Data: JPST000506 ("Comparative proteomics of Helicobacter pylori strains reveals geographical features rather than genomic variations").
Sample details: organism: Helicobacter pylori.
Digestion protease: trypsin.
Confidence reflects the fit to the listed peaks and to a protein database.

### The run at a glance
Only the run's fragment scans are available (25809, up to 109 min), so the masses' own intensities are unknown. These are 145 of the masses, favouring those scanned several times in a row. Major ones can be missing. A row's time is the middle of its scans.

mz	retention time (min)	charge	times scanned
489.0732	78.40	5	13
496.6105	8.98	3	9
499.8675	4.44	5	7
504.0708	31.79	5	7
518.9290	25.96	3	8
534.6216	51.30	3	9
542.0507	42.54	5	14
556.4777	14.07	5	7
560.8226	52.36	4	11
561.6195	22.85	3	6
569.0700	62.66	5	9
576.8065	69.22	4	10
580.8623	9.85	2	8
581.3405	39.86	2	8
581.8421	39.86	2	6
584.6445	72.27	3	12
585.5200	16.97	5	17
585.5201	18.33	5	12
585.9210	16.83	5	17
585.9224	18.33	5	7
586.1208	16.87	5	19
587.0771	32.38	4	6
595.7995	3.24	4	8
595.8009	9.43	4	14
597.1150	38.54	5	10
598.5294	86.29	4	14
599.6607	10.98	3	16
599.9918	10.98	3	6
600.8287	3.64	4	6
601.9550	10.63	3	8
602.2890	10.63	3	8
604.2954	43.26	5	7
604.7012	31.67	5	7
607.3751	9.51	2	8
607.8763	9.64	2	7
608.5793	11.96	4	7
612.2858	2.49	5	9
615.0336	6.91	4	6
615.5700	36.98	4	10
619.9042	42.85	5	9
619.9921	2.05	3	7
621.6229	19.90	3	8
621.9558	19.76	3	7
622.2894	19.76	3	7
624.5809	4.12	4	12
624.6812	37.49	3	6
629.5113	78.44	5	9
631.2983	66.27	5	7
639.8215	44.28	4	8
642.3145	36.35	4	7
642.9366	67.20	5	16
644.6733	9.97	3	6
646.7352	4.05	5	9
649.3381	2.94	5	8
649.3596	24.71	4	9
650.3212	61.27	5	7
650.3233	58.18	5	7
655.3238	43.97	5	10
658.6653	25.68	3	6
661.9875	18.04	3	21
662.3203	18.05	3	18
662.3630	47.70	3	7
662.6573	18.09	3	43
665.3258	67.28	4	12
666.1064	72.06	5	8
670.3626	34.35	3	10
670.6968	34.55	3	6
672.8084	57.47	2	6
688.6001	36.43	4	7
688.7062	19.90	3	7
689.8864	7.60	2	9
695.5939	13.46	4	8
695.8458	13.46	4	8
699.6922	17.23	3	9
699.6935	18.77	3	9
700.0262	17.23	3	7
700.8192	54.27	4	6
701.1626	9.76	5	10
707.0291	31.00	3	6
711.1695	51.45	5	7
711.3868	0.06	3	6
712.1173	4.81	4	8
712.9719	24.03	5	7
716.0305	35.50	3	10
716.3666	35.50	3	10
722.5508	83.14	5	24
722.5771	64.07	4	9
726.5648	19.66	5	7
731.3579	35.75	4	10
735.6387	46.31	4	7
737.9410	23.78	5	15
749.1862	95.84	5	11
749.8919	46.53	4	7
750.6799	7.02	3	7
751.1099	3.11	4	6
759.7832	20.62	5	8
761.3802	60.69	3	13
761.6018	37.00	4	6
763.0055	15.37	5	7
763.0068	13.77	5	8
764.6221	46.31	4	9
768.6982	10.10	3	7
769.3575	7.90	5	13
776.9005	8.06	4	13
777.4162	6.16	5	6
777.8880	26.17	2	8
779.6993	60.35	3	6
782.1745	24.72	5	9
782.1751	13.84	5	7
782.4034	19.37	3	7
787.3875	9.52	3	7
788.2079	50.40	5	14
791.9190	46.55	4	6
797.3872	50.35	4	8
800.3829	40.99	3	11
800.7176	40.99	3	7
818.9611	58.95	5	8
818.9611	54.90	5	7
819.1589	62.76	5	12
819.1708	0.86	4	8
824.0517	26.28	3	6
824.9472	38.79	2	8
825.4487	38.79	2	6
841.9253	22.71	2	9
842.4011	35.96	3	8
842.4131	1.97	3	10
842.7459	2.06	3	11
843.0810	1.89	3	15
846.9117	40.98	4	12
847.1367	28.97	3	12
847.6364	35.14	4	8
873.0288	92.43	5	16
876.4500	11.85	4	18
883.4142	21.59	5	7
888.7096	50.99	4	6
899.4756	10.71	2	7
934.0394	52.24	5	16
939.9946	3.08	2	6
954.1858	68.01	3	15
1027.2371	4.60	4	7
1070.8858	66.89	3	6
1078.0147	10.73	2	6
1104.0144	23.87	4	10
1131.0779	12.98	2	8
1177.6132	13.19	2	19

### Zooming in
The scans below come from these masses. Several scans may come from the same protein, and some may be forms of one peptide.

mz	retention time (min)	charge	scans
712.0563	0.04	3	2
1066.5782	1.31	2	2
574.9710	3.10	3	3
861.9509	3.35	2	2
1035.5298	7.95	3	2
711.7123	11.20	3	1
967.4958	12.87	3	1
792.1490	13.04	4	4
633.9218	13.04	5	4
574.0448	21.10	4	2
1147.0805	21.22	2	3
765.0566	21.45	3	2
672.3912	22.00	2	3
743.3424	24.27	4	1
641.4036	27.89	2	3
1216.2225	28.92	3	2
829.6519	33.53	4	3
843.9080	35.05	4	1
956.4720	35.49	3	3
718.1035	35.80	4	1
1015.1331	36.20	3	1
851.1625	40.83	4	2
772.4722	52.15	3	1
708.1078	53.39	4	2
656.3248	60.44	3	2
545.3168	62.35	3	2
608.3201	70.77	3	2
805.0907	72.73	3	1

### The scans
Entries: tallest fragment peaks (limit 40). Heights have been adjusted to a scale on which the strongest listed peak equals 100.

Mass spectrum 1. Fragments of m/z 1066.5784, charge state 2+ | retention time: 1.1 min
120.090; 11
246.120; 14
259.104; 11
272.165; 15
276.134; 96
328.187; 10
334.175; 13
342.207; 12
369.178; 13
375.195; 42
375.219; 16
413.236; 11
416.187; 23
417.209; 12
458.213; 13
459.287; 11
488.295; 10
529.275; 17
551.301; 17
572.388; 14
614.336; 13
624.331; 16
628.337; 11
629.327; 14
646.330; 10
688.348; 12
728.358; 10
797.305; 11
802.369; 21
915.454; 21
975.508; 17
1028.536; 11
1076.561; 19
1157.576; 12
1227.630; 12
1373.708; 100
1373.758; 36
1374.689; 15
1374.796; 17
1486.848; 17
Matched peaks:
mz,ion
459.287,y4
572.388,y5
1076.561,y10
1373.758,y13
1486.848,y14
276.134,b2
375.195,b3
488.295,b4
259.104,b2-17
628.337,b6-18
629.327,b6-17
Top candidate: FQVISALPSLTGSVC[+57.0215]LLQAK
P(correct): 90%
From: Thiol peroxidase (tpx, A0A1A9H929)

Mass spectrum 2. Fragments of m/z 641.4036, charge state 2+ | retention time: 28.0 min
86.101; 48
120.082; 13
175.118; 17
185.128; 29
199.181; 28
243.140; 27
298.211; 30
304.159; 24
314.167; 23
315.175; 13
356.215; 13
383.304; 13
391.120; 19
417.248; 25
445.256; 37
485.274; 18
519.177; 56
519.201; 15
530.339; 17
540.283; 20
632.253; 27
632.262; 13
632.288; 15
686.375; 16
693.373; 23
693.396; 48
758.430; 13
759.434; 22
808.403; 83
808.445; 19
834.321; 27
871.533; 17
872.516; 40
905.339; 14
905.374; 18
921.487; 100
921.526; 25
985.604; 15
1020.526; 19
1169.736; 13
Matched peaks:
mz,ion
758.430,y7
871.533,y8
185.128,b2
298.211,b3
Top candidate: IALILAEILNKA
P(correct): 90%
From: a variant or close relative of L-seryl-tRNA(Sec) selenium transferase (selA, A0AAW9KA92)

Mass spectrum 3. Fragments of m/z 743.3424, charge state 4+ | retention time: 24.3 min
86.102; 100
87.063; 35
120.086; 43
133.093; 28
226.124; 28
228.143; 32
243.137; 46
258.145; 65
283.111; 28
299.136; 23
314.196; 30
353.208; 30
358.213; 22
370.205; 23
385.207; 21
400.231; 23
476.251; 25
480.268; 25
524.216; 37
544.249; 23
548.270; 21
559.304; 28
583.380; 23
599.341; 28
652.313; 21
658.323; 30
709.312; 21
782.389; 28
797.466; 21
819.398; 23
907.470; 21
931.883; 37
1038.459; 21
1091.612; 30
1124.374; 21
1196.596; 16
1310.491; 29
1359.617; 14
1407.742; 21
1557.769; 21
Matched peaks: -
Top candidate: no confident match

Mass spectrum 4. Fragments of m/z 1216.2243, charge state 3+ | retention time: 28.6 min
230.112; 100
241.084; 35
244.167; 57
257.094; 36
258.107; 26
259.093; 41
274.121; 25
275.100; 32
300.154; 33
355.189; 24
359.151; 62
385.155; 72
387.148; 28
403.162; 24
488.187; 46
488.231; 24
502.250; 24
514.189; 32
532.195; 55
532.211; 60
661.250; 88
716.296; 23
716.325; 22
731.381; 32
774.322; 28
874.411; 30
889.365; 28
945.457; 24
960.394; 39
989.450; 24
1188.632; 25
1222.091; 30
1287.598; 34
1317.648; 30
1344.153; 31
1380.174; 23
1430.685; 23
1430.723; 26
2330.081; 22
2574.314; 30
Matched peaks:
mz,ion
244.167,y2
502.250,y4
731.381,y6
1188.632,y10
1317.648,y11
1430.723,y12
1222.091,y22^2
1287.598,y23^2
1344.153,y24^2
403.162,b3
532.211,b4
661.250,b5
774.322,b6
889.365,b7
960.394,b8
2330.081,b21
257.094,b2-18
385.155,b3-18
514.189,b4-18
230.112,internal TQ
258.107,internal QE
259.093,internal EE
300.154,internal LDA
387.148,internal QEE
488.231,internal KEET
Top candidate: [+42.0106]-MTQEELDALMNGGDLENLEALEAKEETKEEPK
P(correct): 90%
From: Chemotaxis protein (HG562_00790, A0AAE7PHN8)

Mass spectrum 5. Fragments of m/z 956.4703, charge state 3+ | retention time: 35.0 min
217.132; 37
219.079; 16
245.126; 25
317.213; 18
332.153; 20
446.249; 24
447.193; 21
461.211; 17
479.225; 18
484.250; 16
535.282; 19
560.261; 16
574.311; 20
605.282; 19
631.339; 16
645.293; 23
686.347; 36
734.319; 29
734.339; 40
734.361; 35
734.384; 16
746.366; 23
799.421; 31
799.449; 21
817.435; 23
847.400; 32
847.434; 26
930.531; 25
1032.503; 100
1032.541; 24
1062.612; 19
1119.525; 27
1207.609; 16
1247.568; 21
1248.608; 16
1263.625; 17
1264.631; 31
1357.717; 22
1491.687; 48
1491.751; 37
Matched peaks:
mz,ion
317.213,y3
446.249,y4
574.311,y6
734.339,y7
847.434,y8
1032.503,y10
1491.751,y14
746.366,y14^2
631.339,b6
817.435,b8
930.531,b9
1263.625,b12
799.421,b8-18
645.293,internal PFSQGQ
Top candidate: LPSVSFSVISMDLPFSQGQIC[+57.0215]GAEGIK
P(correct): 90%
From: Thiol peroxidase (tpx, A0A1A9H929)

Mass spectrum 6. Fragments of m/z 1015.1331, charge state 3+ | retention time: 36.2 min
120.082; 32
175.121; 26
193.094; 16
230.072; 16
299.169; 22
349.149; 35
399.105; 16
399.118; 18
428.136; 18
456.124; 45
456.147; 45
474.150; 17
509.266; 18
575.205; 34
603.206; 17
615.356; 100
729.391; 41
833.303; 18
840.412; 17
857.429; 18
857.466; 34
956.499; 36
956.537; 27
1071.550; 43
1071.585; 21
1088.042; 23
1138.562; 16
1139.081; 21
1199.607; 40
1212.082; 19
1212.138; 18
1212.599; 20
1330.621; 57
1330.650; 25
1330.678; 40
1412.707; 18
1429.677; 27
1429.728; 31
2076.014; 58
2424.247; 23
Matched peaks: -
Top candidate: unknown

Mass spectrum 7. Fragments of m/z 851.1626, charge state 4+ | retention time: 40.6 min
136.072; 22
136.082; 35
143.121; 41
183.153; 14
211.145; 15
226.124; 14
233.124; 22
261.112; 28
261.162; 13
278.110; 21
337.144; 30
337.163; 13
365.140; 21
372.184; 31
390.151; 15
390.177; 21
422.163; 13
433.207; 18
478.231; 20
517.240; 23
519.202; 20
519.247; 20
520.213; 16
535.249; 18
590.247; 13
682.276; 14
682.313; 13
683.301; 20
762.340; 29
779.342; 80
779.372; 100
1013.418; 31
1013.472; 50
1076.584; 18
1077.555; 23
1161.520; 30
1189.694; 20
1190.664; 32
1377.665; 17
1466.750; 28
Matched peaks:
mz,ion
519.247,y4
682.313,y5
779.372,y6
390.177,y6^2
1013.472,y8
1377.665,y23^2
372.184,b5
535.249,b6
762.340,y6-17
517.240,b6-18
Top candidate: GISGGYLPLSALLTHNEIYNQFYAPYEENK
P(correct): 60%
Alternative assignments: none of these [40%]
From: Adenosylmethionine-8-amino-7-oxononanoate aminotransferase (bioA, A0A2A6XFJ4), if the peptide is right

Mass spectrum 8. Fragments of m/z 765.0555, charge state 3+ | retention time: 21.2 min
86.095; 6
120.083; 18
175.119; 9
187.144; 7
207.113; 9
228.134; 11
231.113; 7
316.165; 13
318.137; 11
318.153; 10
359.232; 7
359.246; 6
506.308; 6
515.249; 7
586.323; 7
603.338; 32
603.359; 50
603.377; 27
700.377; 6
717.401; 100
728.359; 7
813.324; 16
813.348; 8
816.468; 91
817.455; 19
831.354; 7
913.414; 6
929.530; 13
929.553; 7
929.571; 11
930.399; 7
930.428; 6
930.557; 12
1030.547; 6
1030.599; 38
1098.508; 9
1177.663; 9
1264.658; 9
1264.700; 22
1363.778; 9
Matched peaks:
mz,ion
175.119,y1
506.308,y4
603.359,y5
717.401,y6
816.468,y7
929.553,y8
1030.599,y9
1177.663,y10
1264.700,y11
1363.778,y12
228.134,b2
515.249,b5
831.354,b8
930.428,b9
586.323,y5-17
700.377,y6-17
813.348,b8-18
1098.508,b11-18
316.165,internal PFA
86.095,immonium L/I
120.083,immonium F
Top candidate: LNSAEDNSVVSFTLVNPFALR
P(correct): 99%
From: Flagellar assembly factor FliW 2 (fliW2, Q9ZJL5)

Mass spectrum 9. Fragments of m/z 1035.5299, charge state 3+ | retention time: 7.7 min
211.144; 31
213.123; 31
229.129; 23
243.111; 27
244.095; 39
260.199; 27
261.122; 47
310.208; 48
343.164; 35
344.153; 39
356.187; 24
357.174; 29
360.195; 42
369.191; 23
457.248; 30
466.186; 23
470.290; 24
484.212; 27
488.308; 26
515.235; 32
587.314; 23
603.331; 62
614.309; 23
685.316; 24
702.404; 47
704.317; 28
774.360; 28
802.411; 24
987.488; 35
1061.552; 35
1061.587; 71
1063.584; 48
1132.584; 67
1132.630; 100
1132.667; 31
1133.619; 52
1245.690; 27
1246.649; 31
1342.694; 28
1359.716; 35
Matched peaks:
mz,ion
260.199,y2
488.308,y4
603.331,y5
702.404,y6
1061.587,y9
1132.630,y10
1245.690,y11
614.309,b6
470.290,y4-18
1132.584,y20-17^2
343.164,internal NEV
344.153,internal NQT
357.174,internal LNE
Top candidate: SALNEVPIVYNQTSTQNIAPYVVDEVLK
P(correct): 90%
From: Penicillin-binding protein (C2R72_02685, A0A2T6VQ77)

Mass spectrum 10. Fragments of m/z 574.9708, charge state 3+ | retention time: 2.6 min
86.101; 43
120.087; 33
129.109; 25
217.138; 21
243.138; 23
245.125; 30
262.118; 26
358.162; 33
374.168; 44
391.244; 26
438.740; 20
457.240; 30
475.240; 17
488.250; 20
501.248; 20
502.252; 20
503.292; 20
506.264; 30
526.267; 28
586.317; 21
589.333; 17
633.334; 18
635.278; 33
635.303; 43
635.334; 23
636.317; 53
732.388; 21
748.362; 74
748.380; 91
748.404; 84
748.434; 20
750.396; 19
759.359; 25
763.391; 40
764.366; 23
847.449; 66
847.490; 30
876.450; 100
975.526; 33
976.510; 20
Matched peaks:
mz,ion
391.244,y3
506.264,y4
635.303,y5
748.380,y6
847.449,y7
262.118,b2
763.391,b6
876.450,b7
438.740,b7^2
975.526,b8
488.250,y4-18
245.125,y4-17^2
358.162,internal LED
374.168,internal PFE
586.317,internal PFELV
Top candidate: FNKPFELVLEDMLK
P(correct): 99%
From: Aminodeoxyfutalosine synthase (mqnE_1, A0AAD1G3H0)

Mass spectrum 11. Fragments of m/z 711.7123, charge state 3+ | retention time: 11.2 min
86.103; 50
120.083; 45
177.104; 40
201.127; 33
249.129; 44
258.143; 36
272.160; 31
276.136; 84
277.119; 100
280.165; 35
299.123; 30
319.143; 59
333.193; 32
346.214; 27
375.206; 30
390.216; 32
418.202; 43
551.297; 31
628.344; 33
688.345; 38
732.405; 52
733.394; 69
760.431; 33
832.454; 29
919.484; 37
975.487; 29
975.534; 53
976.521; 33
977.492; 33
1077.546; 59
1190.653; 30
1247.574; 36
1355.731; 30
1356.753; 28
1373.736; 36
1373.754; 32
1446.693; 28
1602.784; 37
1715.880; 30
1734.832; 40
Matched peaks:
mz,ion
733.394,y6
832.454,y7
919.484,y8
976.521,y9
1077.546,y10
1190.653,y11
276.136,b2
375.206,b3
201.127,y2-17
628.344,b6-18
272.160,internal ISA
120.083,immonium F
Top candidate: FQVISALPSLTGSVC[+57.0215]LLQ[+0.9840]AK
P(correct): 20%
Alternative assignments: FQVISALPSLTGSVC[+57.0215]LLQAK at M+1 [15%]; none of these [65%]
From: Thiol peroxidase (tpx, A0A1A9H929), if the peptide is right

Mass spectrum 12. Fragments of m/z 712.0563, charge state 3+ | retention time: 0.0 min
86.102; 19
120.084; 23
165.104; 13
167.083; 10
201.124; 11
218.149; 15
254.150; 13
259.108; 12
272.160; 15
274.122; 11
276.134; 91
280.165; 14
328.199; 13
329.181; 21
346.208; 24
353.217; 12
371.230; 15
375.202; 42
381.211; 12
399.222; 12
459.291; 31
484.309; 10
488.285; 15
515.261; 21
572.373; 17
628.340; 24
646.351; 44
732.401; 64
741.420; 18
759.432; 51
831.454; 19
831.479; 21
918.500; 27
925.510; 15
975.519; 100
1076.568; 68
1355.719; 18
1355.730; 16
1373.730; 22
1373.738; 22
Matched peaks:
mz,ion
218.149,y2
346.208,y3
459.291,y4
572.373,y5
732.401,y6
831.479,y7
918.500,y8
975.519,y9
1076.568,y10
1373.738,y13
276.134,b2
375.202,b3
201.124,y2-17
328.199,y3-18
329.181,y3-17
1355.730,y13-18
259.108,b2-17
254.150,internal LTG-18
272.160,internal LTG
274.122,internal C[+57.0215]L
399.222,internal PSLT
515.261,internal C[+57.0215]LLQ
Top candidate: FQVVSSLPSLTGSVC[+57.0215]LLQAK
P(correct): 90%
From: a variant or close relative of Thiol peroxidase (tpx, A0A1A9H929)

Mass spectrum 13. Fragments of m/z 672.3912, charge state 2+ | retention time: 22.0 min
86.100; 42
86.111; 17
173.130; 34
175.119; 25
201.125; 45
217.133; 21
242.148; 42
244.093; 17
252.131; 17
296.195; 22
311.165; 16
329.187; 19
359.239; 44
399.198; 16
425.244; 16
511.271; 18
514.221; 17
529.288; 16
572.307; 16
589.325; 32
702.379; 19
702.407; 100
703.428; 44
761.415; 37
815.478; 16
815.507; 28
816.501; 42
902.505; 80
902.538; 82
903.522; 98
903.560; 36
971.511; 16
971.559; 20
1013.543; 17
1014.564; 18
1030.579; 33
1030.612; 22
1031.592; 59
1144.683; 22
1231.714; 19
Matched peaks:
mz,ion
175.119,y1
359.239,y3
589.325,y5
702.407,y6
815.507,y7
902.538,y8
1030.579,y9
201.125,b2
529.288,b5
572.307,y5-17
1013.543,y9-17
296.195,b3-18
425.244,b4-17
173.130,a2
Top candidate: LSIQSILTEALR
P(correct): 99%
From: ABC transporter ATP-binding protein (HK440_02120, A0AAE7ANM6)

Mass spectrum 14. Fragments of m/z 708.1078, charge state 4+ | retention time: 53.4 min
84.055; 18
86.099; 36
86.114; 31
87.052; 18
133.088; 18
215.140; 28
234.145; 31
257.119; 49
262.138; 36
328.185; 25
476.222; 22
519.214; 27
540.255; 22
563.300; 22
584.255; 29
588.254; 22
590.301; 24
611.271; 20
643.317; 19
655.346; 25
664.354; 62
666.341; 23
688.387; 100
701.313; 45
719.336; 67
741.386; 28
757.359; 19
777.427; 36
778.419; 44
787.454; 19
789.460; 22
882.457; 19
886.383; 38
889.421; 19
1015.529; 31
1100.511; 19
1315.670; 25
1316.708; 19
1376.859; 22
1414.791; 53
Matched peaks:
mz,ion
262.138,y2
688.387,y6
787.454,y7
1015.529,y9
1315.670,y12
257.119,b2
519.214,b4
719.336,b6
889.421,b8
701.313,b6-18
328.185,internal VLD
86.099,immonium L/I
Top candidate: [+57.0215]-AQFDSLIGNANNLVSNVNNVVLDVDK
P(correct): 40%
Alternative assignments: none of these [60%]
From: MCE family protein (F7218_03135, A0A7K1P076), if the peptide is right

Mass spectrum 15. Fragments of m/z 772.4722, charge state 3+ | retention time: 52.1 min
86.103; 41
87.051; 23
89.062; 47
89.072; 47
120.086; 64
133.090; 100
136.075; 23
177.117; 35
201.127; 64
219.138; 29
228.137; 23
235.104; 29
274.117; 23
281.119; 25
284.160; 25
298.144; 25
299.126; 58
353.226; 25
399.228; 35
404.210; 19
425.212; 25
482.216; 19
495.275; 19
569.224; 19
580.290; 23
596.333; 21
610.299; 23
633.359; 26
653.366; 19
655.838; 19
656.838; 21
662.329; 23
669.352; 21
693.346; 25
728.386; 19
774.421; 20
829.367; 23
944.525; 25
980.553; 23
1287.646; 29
Matched peaks: -
Top candidate: unidentified

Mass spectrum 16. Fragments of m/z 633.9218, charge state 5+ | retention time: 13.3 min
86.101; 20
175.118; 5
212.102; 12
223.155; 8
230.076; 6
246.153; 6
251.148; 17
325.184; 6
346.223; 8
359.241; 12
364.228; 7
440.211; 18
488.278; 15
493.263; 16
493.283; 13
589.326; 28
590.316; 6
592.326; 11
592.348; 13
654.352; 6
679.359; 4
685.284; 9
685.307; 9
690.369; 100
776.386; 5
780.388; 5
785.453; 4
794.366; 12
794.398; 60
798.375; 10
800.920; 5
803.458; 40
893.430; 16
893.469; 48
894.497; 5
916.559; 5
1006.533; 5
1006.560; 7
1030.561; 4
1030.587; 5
Matched peaks:
mz,ion
175.118,y1
246.153,y2
359.241,y3
488.278,y4
589.326,y5
690.369,y6
803.458,y7
916.559,y8
1030.587,y9
800.920,y14^2
251.148,b2
364.228,b3
493.283,b4
592.348,b5
794.398,b7
893.469,b8
1006.560,b9
785.453,y7-18
346.223,b3-18
776.386,b7-18
223.155,a2
212.102,internal PN
230.076,internal ND
325.184,internal PNL
440.211,internal PNLD
Top candidate: HLIEVSDVINDTTQPNLDMNLLTTEIAR
P(correct): 99%
From: Penicillin-binding protein activator LpoB (lpoB, A0AB37UYN0)

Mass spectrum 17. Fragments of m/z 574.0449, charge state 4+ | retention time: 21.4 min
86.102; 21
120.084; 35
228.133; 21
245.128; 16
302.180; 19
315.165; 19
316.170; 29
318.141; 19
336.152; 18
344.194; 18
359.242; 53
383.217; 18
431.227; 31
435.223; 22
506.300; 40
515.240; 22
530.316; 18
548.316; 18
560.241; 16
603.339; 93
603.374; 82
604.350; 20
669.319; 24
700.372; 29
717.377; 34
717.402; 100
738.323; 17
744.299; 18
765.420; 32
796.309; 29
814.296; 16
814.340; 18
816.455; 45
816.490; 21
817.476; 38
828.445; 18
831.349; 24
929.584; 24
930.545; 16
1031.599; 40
The same neutral mass as scan 8, in a different charge state and at about the same time. Recurring here: that scan's b2, b5, b8, y4, y6 and y7.
Matched peaks:
mz,ion
359.242,y3
506.300,y4
302.180,y5^2
717.402,y6
816.455,y7
228.133,b2
315.165,b3
515.240,b5
744.299,b7
831.349,b8
700.372,y6-17
318.141,internal SFT-18
336.152,internal SFT
435.223,internal VSFT
Top candidate: LNSAEDNSVVSFTLVNPFALR
P(correct): 90%
From: Flagellar assembly factor FliW 2 (fliW2, Q9ZJL5)

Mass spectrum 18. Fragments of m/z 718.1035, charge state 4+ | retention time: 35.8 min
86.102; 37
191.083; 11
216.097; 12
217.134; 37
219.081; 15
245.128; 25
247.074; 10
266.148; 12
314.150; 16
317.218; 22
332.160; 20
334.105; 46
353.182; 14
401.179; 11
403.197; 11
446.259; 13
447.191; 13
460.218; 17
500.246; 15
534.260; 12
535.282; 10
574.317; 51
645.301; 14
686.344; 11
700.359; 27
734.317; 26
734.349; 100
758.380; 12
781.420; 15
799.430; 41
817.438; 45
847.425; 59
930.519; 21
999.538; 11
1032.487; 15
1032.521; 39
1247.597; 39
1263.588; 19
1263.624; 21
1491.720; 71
Matched peaks:
mz,ion
317.218,y3
446.259,y4
574.317,y6
734.349,y7
847.425,y8
1032.521,y10
1247.597,y12
1491.720,y14
817.438,b8
700.359,b7-18
799.430,b8-18
216.097,internal SQ
217.134,internal PF-28
245.128,internal PF
314.150,internal PFS-18
332.160,internal PFS
401.179,internal SQGQ
460.218,internal PFSQ
645.301,internal PFSQGQ
Top candidate: LPSVSFSVVSM[+15.9949]DLPFSQGQIC[+57.0215]GAEGIK
P(correct): 90%
From: a variant or close relative of Thiol peroxidase (tpx, A0A1A9H929)

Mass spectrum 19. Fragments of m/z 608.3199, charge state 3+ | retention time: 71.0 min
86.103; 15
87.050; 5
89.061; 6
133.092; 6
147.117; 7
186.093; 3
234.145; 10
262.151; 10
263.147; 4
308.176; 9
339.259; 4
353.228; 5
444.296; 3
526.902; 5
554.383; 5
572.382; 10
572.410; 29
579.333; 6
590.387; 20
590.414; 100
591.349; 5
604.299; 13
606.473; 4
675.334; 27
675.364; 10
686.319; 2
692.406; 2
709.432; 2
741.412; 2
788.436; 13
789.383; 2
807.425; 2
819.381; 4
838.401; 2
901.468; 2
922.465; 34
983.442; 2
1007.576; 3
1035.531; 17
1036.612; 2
Matched peaks:
mz,ion
262.151,y2
604.299,y5
675.334,y6
788.436,y7
308.176,b2
579.333,b5
692.406,b6
807.425,b7
922.465,b8
1035.531,b9
Top candidate: [+57.0215]-HILASIDDLIANLDSR
P(correct): 40%
Alternative assignments: H[+57.0215]ILASIDDLIANLDSR [35%]; none of these [25%]
Localization is not certain.
From: MCE family protein (F7218_03135, A0A7K1P076), if the peptide is right

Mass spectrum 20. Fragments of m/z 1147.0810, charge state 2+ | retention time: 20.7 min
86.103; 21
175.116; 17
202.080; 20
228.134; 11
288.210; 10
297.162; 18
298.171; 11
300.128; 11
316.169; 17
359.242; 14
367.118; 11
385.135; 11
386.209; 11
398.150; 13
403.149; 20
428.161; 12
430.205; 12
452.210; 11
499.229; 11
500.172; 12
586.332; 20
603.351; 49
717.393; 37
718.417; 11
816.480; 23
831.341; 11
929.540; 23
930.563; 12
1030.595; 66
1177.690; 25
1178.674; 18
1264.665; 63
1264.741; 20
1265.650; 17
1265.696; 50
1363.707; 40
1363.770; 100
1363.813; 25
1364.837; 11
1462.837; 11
The same neutral mass as scan 8, at another charge and at about the same time. The peaks in common include scan 8's b8, y1, y5, y6, y7, y8, y9 and y12.
Matched peaks:
mz,ion
175.116,y1
359.242,y3
603.351,y5
717.393,y6
816.480,y7
929.540,y8
1030.595,y9
1177.690,y10
1363.770,y12
1462.837,y13
228.134,b2
386.209,b4
831.341,b8
586.332,y5-17
202.080,internal NS
430.205,internal NPFA
Top candidate: LNSAEDNSVVSFTLVNPFALR
P(correct): 99%
From: Flagellar assembly factor FliW 2 (fliW2, Q9ZJL5)

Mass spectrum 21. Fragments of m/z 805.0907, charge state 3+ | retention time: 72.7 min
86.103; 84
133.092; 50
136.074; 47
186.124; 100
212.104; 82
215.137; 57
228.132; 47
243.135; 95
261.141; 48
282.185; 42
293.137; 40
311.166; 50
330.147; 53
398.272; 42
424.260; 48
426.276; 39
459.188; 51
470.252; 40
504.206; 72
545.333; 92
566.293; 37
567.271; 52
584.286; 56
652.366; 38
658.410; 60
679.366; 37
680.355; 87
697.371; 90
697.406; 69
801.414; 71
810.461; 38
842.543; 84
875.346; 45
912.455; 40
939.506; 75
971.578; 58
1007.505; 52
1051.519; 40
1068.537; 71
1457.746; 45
Matched peaks:
mz,ion
261.141,y2
545.333,y4
658.410,y5
842.543,y7
971.578,y8
243.135,b2
470.252,b4
697.371,b6
810.461,b7
939.506,b8
1068.537,b9
1457.746,y12-17
566.293,b5-18
567.271,b5-17
679.366,b6-18
680.355,b6-17
1051.519,b9-17
215.137,a2
228.132,internal VQ
398.272,internal LK[+57.0215]V
504.206,internal EPNY
136.074,immonium Y
Top candidate: EIVQNILEEPNYEALLK[+57.0215]VLE
P(correct): 65%
Alternative assignments: EIVQNILEEPNYEALLKVLE[+57.0215] [5%]; none of these [30%]
Localization is not certain.
From: a variant or close relative of Thiol peroxidase (tpx, A0A1A9H929), if the peptide is right

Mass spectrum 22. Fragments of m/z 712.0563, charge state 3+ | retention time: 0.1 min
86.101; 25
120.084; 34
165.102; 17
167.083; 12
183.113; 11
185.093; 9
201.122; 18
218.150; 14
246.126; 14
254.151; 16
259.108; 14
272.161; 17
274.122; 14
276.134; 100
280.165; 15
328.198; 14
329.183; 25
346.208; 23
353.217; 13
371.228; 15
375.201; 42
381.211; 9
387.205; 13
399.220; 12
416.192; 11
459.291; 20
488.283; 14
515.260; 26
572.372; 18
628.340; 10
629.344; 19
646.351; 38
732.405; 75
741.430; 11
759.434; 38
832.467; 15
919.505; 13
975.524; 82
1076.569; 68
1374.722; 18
The same precursor as scan 12 and at about the same time. The peaks in common include scan 12's b3, y2, y3, y4, y5, y6, y9 and y10.
Matched peaks:
mz,ion
218.150,y2
346.208,y3
459.291,y4
572.372,y5
732.405,y6
975.524,y9
1076.569,y10
276.134,b2
375.201,b3
201.122,y2-17
328.198,y3-18
329.183,y3-17
259.108,b2-17
167.083,internal PS-18
185.093,internal PS
246.126,internal C[+57.0215]L-28
254.151,internal LTG-18
272.161,internal LTG
274.122,internal C[+57.0215]L
387.205,internal C[+57.0215]LL
399.220,internal PSLT
515.260,internal C[+57.0215]LLQ
Top candidate: FQVVSSLPSLTGSVC[+57.0215]LLQAK
P(correct): 90%
From: a variant or close relative of Thiol peroxidase (tpx, A0A1A9H929)

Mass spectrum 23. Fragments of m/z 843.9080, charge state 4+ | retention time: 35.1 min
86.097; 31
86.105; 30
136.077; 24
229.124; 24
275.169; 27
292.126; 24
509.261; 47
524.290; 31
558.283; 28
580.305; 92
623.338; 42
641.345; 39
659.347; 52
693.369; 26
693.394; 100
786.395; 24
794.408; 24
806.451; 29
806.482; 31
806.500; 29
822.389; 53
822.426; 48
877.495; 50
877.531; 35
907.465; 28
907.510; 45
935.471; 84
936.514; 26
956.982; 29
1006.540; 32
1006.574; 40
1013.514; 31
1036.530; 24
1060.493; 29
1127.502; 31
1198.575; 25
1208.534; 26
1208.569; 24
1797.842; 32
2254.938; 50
Matched peaks:
mz,ion
275.169,y3
509.261,y5
580.305,y6
693.394,y7
806.482,y8
877.531,y9
1006.540,y10
659.347,b6
822.426,b7
935.471,b8
1036.530,b9
1208.569,b11
1127.502,b21^2
641.345,b6-18
794.408,a7
292.126,internal SFG
86.097,immonium L/I
136.077,immonium Y
Top candidate: [+57.0215]-RVSSATYITGDDDKDLASADDIEALIASFGAK
P(correct): 25%
Alternative assignments: none of these [75%]
From: Chemotaxis protein (HG562_00790, A0AAE7PHN8), if the peptide is right

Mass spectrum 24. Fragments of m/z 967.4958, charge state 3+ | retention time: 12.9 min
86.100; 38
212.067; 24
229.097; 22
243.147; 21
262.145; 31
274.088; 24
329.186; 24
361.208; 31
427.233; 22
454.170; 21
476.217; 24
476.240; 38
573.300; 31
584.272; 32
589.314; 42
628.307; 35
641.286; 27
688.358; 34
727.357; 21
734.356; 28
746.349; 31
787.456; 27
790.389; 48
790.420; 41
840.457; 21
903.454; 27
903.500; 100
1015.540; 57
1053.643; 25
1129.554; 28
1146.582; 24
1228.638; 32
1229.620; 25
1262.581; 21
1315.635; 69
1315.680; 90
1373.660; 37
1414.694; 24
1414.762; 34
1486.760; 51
Matched peaks:
mz,ion
361.208,y3
476.240,y4
589.314,y5
787.456,y7
1015.540,y9
1228.638,y11
1315.680,y12
1414.762,y13
790.420,b7
903.500,b8
573.300,b11^2
1373.660,b13
1486.760,b14
Top candidate: KAQFDSLIGNANNLVSNVNNVVLDVDK
P(correct): 90%
From: MCE family protein (F7218_03135, A0A7K1P076)

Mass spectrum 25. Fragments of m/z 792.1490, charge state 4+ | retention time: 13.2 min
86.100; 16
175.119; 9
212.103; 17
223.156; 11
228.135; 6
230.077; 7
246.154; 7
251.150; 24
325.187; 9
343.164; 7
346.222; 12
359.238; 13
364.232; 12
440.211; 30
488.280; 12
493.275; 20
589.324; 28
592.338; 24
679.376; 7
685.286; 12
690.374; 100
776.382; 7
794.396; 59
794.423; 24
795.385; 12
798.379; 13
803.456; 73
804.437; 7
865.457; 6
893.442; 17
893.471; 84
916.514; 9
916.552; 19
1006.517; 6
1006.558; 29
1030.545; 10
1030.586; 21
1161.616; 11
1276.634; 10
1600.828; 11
The same neutral mass as scan 16, in a different charge state and at about the same time. The peaks in common include that scan's y2, y3, y4, y5, y6, y7, y8 and y9.
Matched peaks:
mz,ion
175.119,y1
246.154,y2
359.238,y3
488.280,y4
589.324,y5
690.374,y6
803.456,y7
916.552,y8
1030.586,y9
1161.616,y10
1276.634,y11
1600.828,y14
251.150,b2
364.232,b3
493.275,b4
592.338,b5
679.376,b6
794.396,b7
893.471,b8
1006.558,b9
346.222,b3-18
776.382,b7-18
223.156,a2
212.103,internal PN
228.135,internal IN
230.077,internal ND
325.187,internal PNL
440.211,internal PNLD
Top candidate: HLIEVSDVINDTTQPNLDMNLLTTEIAR
P(correct): 99%
From: Penicillin-binding protein activator LpoB (lpoB, A0AB37UYN0)

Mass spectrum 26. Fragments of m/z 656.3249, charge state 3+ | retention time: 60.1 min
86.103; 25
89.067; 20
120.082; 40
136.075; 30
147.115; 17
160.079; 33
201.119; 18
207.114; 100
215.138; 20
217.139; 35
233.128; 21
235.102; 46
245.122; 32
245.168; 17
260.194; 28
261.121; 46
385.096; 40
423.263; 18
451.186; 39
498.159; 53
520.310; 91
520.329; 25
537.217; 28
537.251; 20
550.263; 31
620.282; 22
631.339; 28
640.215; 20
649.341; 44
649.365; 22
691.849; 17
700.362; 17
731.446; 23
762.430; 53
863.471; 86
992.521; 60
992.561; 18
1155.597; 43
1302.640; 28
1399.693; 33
Matched peaks:
mz,ion
147.115,y1
260.194,y2
423.263,y3
520.310,y4
649.365,y5
762.430,y6
863.471,y7
992.521,y8
1155.597,y9
1302.640,y10
1399.693,y11
700.362,y11^2
235.102,b2
631.339,y5-18
691.849,y11-17^2
451.186,b4-18
550.263,b5-18
207.114,a2
215.138,internal TI
233.128,internal PY-28
261.121,internal PY
120.082,immonium F
136.075,immonium Y
Top candidate: SFFSVPFYETIEPYLK
P(correct): 99%
From: a variant or close relative of L-seryl-tRNA(Sec) selenium transferase (selA, A0AAW9KA92)

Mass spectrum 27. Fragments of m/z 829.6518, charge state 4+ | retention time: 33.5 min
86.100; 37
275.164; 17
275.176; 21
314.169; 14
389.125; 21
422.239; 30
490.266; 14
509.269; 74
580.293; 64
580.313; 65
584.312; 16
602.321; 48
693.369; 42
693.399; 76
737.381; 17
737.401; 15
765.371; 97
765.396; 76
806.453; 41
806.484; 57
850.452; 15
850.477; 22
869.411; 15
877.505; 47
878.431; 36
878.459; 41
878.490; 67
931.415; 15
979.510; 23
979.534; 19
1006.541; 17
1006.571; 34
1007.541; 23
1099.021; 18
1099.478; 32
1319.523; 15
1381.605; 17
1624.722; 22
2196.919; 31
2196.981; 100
Matched peaks:
mz,ion
275.176,y3
422.239,y4
509.269,y5
580.313,y6
693.399,y7
806.484,y8
877.505,y9
1006.571,y10
602.321,b6
765.396,b7
878.459,b8
979.510,b9
490.266,b9^2
1381.605,b13
1624.722,b15
869.411,b16^2
2196.981,b21
584.312,b6-18
850.477,a8
314.169,internal IEA
Top candidate: RVSSATYITGDDDKDLASADDIEALIASFGAK
P(correct): 99%
From: Chemotaxis protein (HG562_00790, A0AAE7PHN8)

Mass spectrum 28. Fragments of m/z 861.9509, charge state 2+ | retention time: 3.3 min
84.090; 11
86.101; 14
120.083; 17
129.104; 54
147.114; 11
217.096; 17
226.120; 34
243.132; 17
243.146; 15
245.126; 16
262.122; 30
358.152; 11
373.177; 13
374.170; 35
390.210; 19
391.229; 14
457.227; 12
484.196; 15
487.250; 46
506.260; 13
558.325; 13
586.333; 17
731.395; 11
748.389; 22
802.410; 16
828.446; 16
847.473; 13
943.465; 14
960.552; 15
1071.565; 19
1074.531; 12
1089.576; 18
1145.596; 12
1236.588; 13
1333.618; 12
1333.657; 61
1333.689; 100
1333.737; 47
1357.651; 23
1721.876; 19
Same neutral mass as scan 10, at another charge. The peaks in common include scan 10's b2, y4 and y6.
Matched peaks:
mz,ion
147.114,y1
391.229,y3
506.260,y4
748.389,y6
847.473,y7
960.552,y8
1089.576,y9
1333.689,y11
731.395,y12^2
262.122,b2
390.210,b3
1071.565,y9-18
374.170,internal PFE
457.227,internal VLED
487.250,internal PFEL
120.083,immonium F
Top candidate: FNKPFELVLEDMLK
P(correct): 99%
From: Aminodeoxyfutalosine synthase (mqnE_1, A0AAD1G3H0)

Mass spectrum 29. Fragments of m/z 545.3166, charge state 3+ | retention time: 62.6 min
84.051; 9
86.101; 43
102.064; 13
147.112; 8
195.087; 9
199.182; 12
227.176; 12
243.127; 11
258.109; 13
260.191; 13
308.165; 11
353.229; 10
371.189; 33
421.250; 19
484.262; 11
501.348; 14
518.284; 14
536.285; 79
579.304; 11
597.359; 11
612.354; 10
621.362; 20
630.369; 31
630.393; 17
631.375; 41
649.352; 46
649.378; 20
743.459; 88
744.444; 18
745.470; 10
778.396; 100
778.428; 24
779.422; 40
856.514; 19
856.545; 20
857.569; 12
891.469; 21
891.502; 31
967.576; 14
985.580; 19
Matched peaks:
mz,ion
147.112,y1
260.191,y2
501.348,y4
630.393,y5
743.459,y6
856.545,y7
985.580,y8
195.087,b2
308.165,b3
421.250,b4
536.285,b5
649.378,b6
778.396,b7
891.502,b8
967.576,y8-18
227.176,internal LL
258.109,internal EQ
371.189,internal LEQ
Top candidate: HGLLDLEILEQILK
P(correct): 99%
From: Aminotransferase class V-fold PLP-dependent enzyme (F7218_05950, A0A7K1P104)

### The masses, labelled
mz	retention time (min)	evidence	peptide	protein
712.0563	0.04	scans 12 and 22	FQVVSSLPSLTGSVC[+57.0215]LLQAK	a variant or close relative of tpx
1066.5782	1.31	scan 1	FQVISALPSLTGSVC[+57.0215]LLQAK	tpx
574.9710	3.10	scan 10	FNKPFELVLEDMLK	Aminodeoxyfutalosine synthase (A0AAD1G3H0)
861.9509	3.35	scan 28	FNKPFELVLEDMLK	Aminodeoxyfutalosine synthase (A0AAD1G3H0)
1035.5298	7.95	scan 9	SALNEVPIVYNQTSTQNIAPYVVDEVLK	Penicillin-binding protein (A0A2T6VQ77)
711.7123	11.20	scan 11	FQVISALPSLTGSVC[+57.0215]LLQ[+0.9840]AK (only a guess)	tpx, if the peptide is right
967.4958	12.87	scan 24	KAQFDSLIGNANNLVSNVNNVVLDVDK	MCE family protein (A0A7K1P076)
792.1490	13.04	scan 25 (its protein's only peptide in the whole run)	HLIEVSDVINDTTQPNLDMNLLTTEIAR	lpoB (rests on one peptide)
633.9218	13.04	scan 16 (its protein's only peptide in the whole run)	HLIEVSDVINDTTQPNLDMNLLTTEIAR	lpoB (rests on one peptide)
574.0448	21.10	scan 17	LNSAEDNSVVSFTLVNPFALR	fliW2
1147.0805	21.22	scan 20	LNSAEDNSVVSFTLVNPFALR	fliW2
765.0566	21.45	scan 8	LNSAEDNSVVSFTLVNPFALR	fliW2
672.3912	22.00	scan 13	LSIQSILTEALR	ABC transporter ATP-binding protein (A0AAE7ANM6)
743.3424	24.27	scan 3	not assigned	-
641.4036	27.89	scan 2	IALILAEILNKA	a variant or close relative of selA
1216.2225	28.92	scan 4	[+42.0106]-MTQEELDALMNGGDLENLEALEAKEETKEEPK	Chemotaxis protein (A0AAE7PHN8)
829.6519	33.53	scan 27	RVSSATYITGDDDKDLASADDIEALIASFGAK	Chemotaxis protein (A0AAE7PHN8)
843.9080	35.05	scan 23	[+57.0215]-RVSSATYITGDDDKDLASADDIEALIASFGAK (only a guess)	Chemotaxis protein (A0AAE7PHN8), if the peptide is right
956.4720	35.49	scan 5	LPSVSFSVISMDLPFSQGQIC[+57.0215]GAEGIK	tpx
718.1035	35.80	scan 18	LPSVSFSVVSM[+15.9949]DLPFSQGQIC[+57.0215]GAEGIK	a variant or close relative of tpx
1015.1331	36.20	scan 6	not assigned	-
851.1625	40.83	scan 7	GISGGYLPLSALLTHNEIYNQFYAPYEENK (uncertain)	bioA, if the peptide is right
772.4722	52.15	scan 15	not assigned	-
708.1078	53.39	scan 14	[+57.0215]-AQFDSLIGNANNLVSNVNNVVLDVDK (only a guess)	MCE family protein (A0A7K1P076), if the peptide is right
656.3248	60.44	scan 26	SFFSVPFYETIEPYLK	a variant or close relative of selA
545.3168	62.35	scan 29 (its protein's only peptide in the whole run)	HGLLDLEILEQILK	Aminotransferase class V-fold PLP-dependent enzyme (A0A7K1P104) (rests on one peptide)
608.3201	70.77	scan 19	[+57.0215]-HILASIDDLIANLDSR (only a guess)	MCE family protein (A0A7K1P076), if the peptide is right
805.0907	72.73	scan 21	EIVQNILEEPNYEALLK[+57.0215]VLE (uncertain)	a variant or close relative of tpx, if the peptide is right

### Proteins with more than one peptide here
- Scans 1, 5, 12, 18 and 22: 4 peptides of Thiol peroxidase (tpx, A0A1A9H929) or of its close relatives. Scans 11 and 21 may belong here too.
- Scans 2 and 26: 2 peptides of L-seryl-tRNA(Sec) selenium transferase (selA, A0AAW9KA92) or of its close relatives.
- Scans 4 and 27: 2 peptides of Chemotaxis protein (HG562_00790, A0AAE7PHN8). These scans cover residues 1-32 and 208-239 of its 239 residues. Scan 23 may belong here too.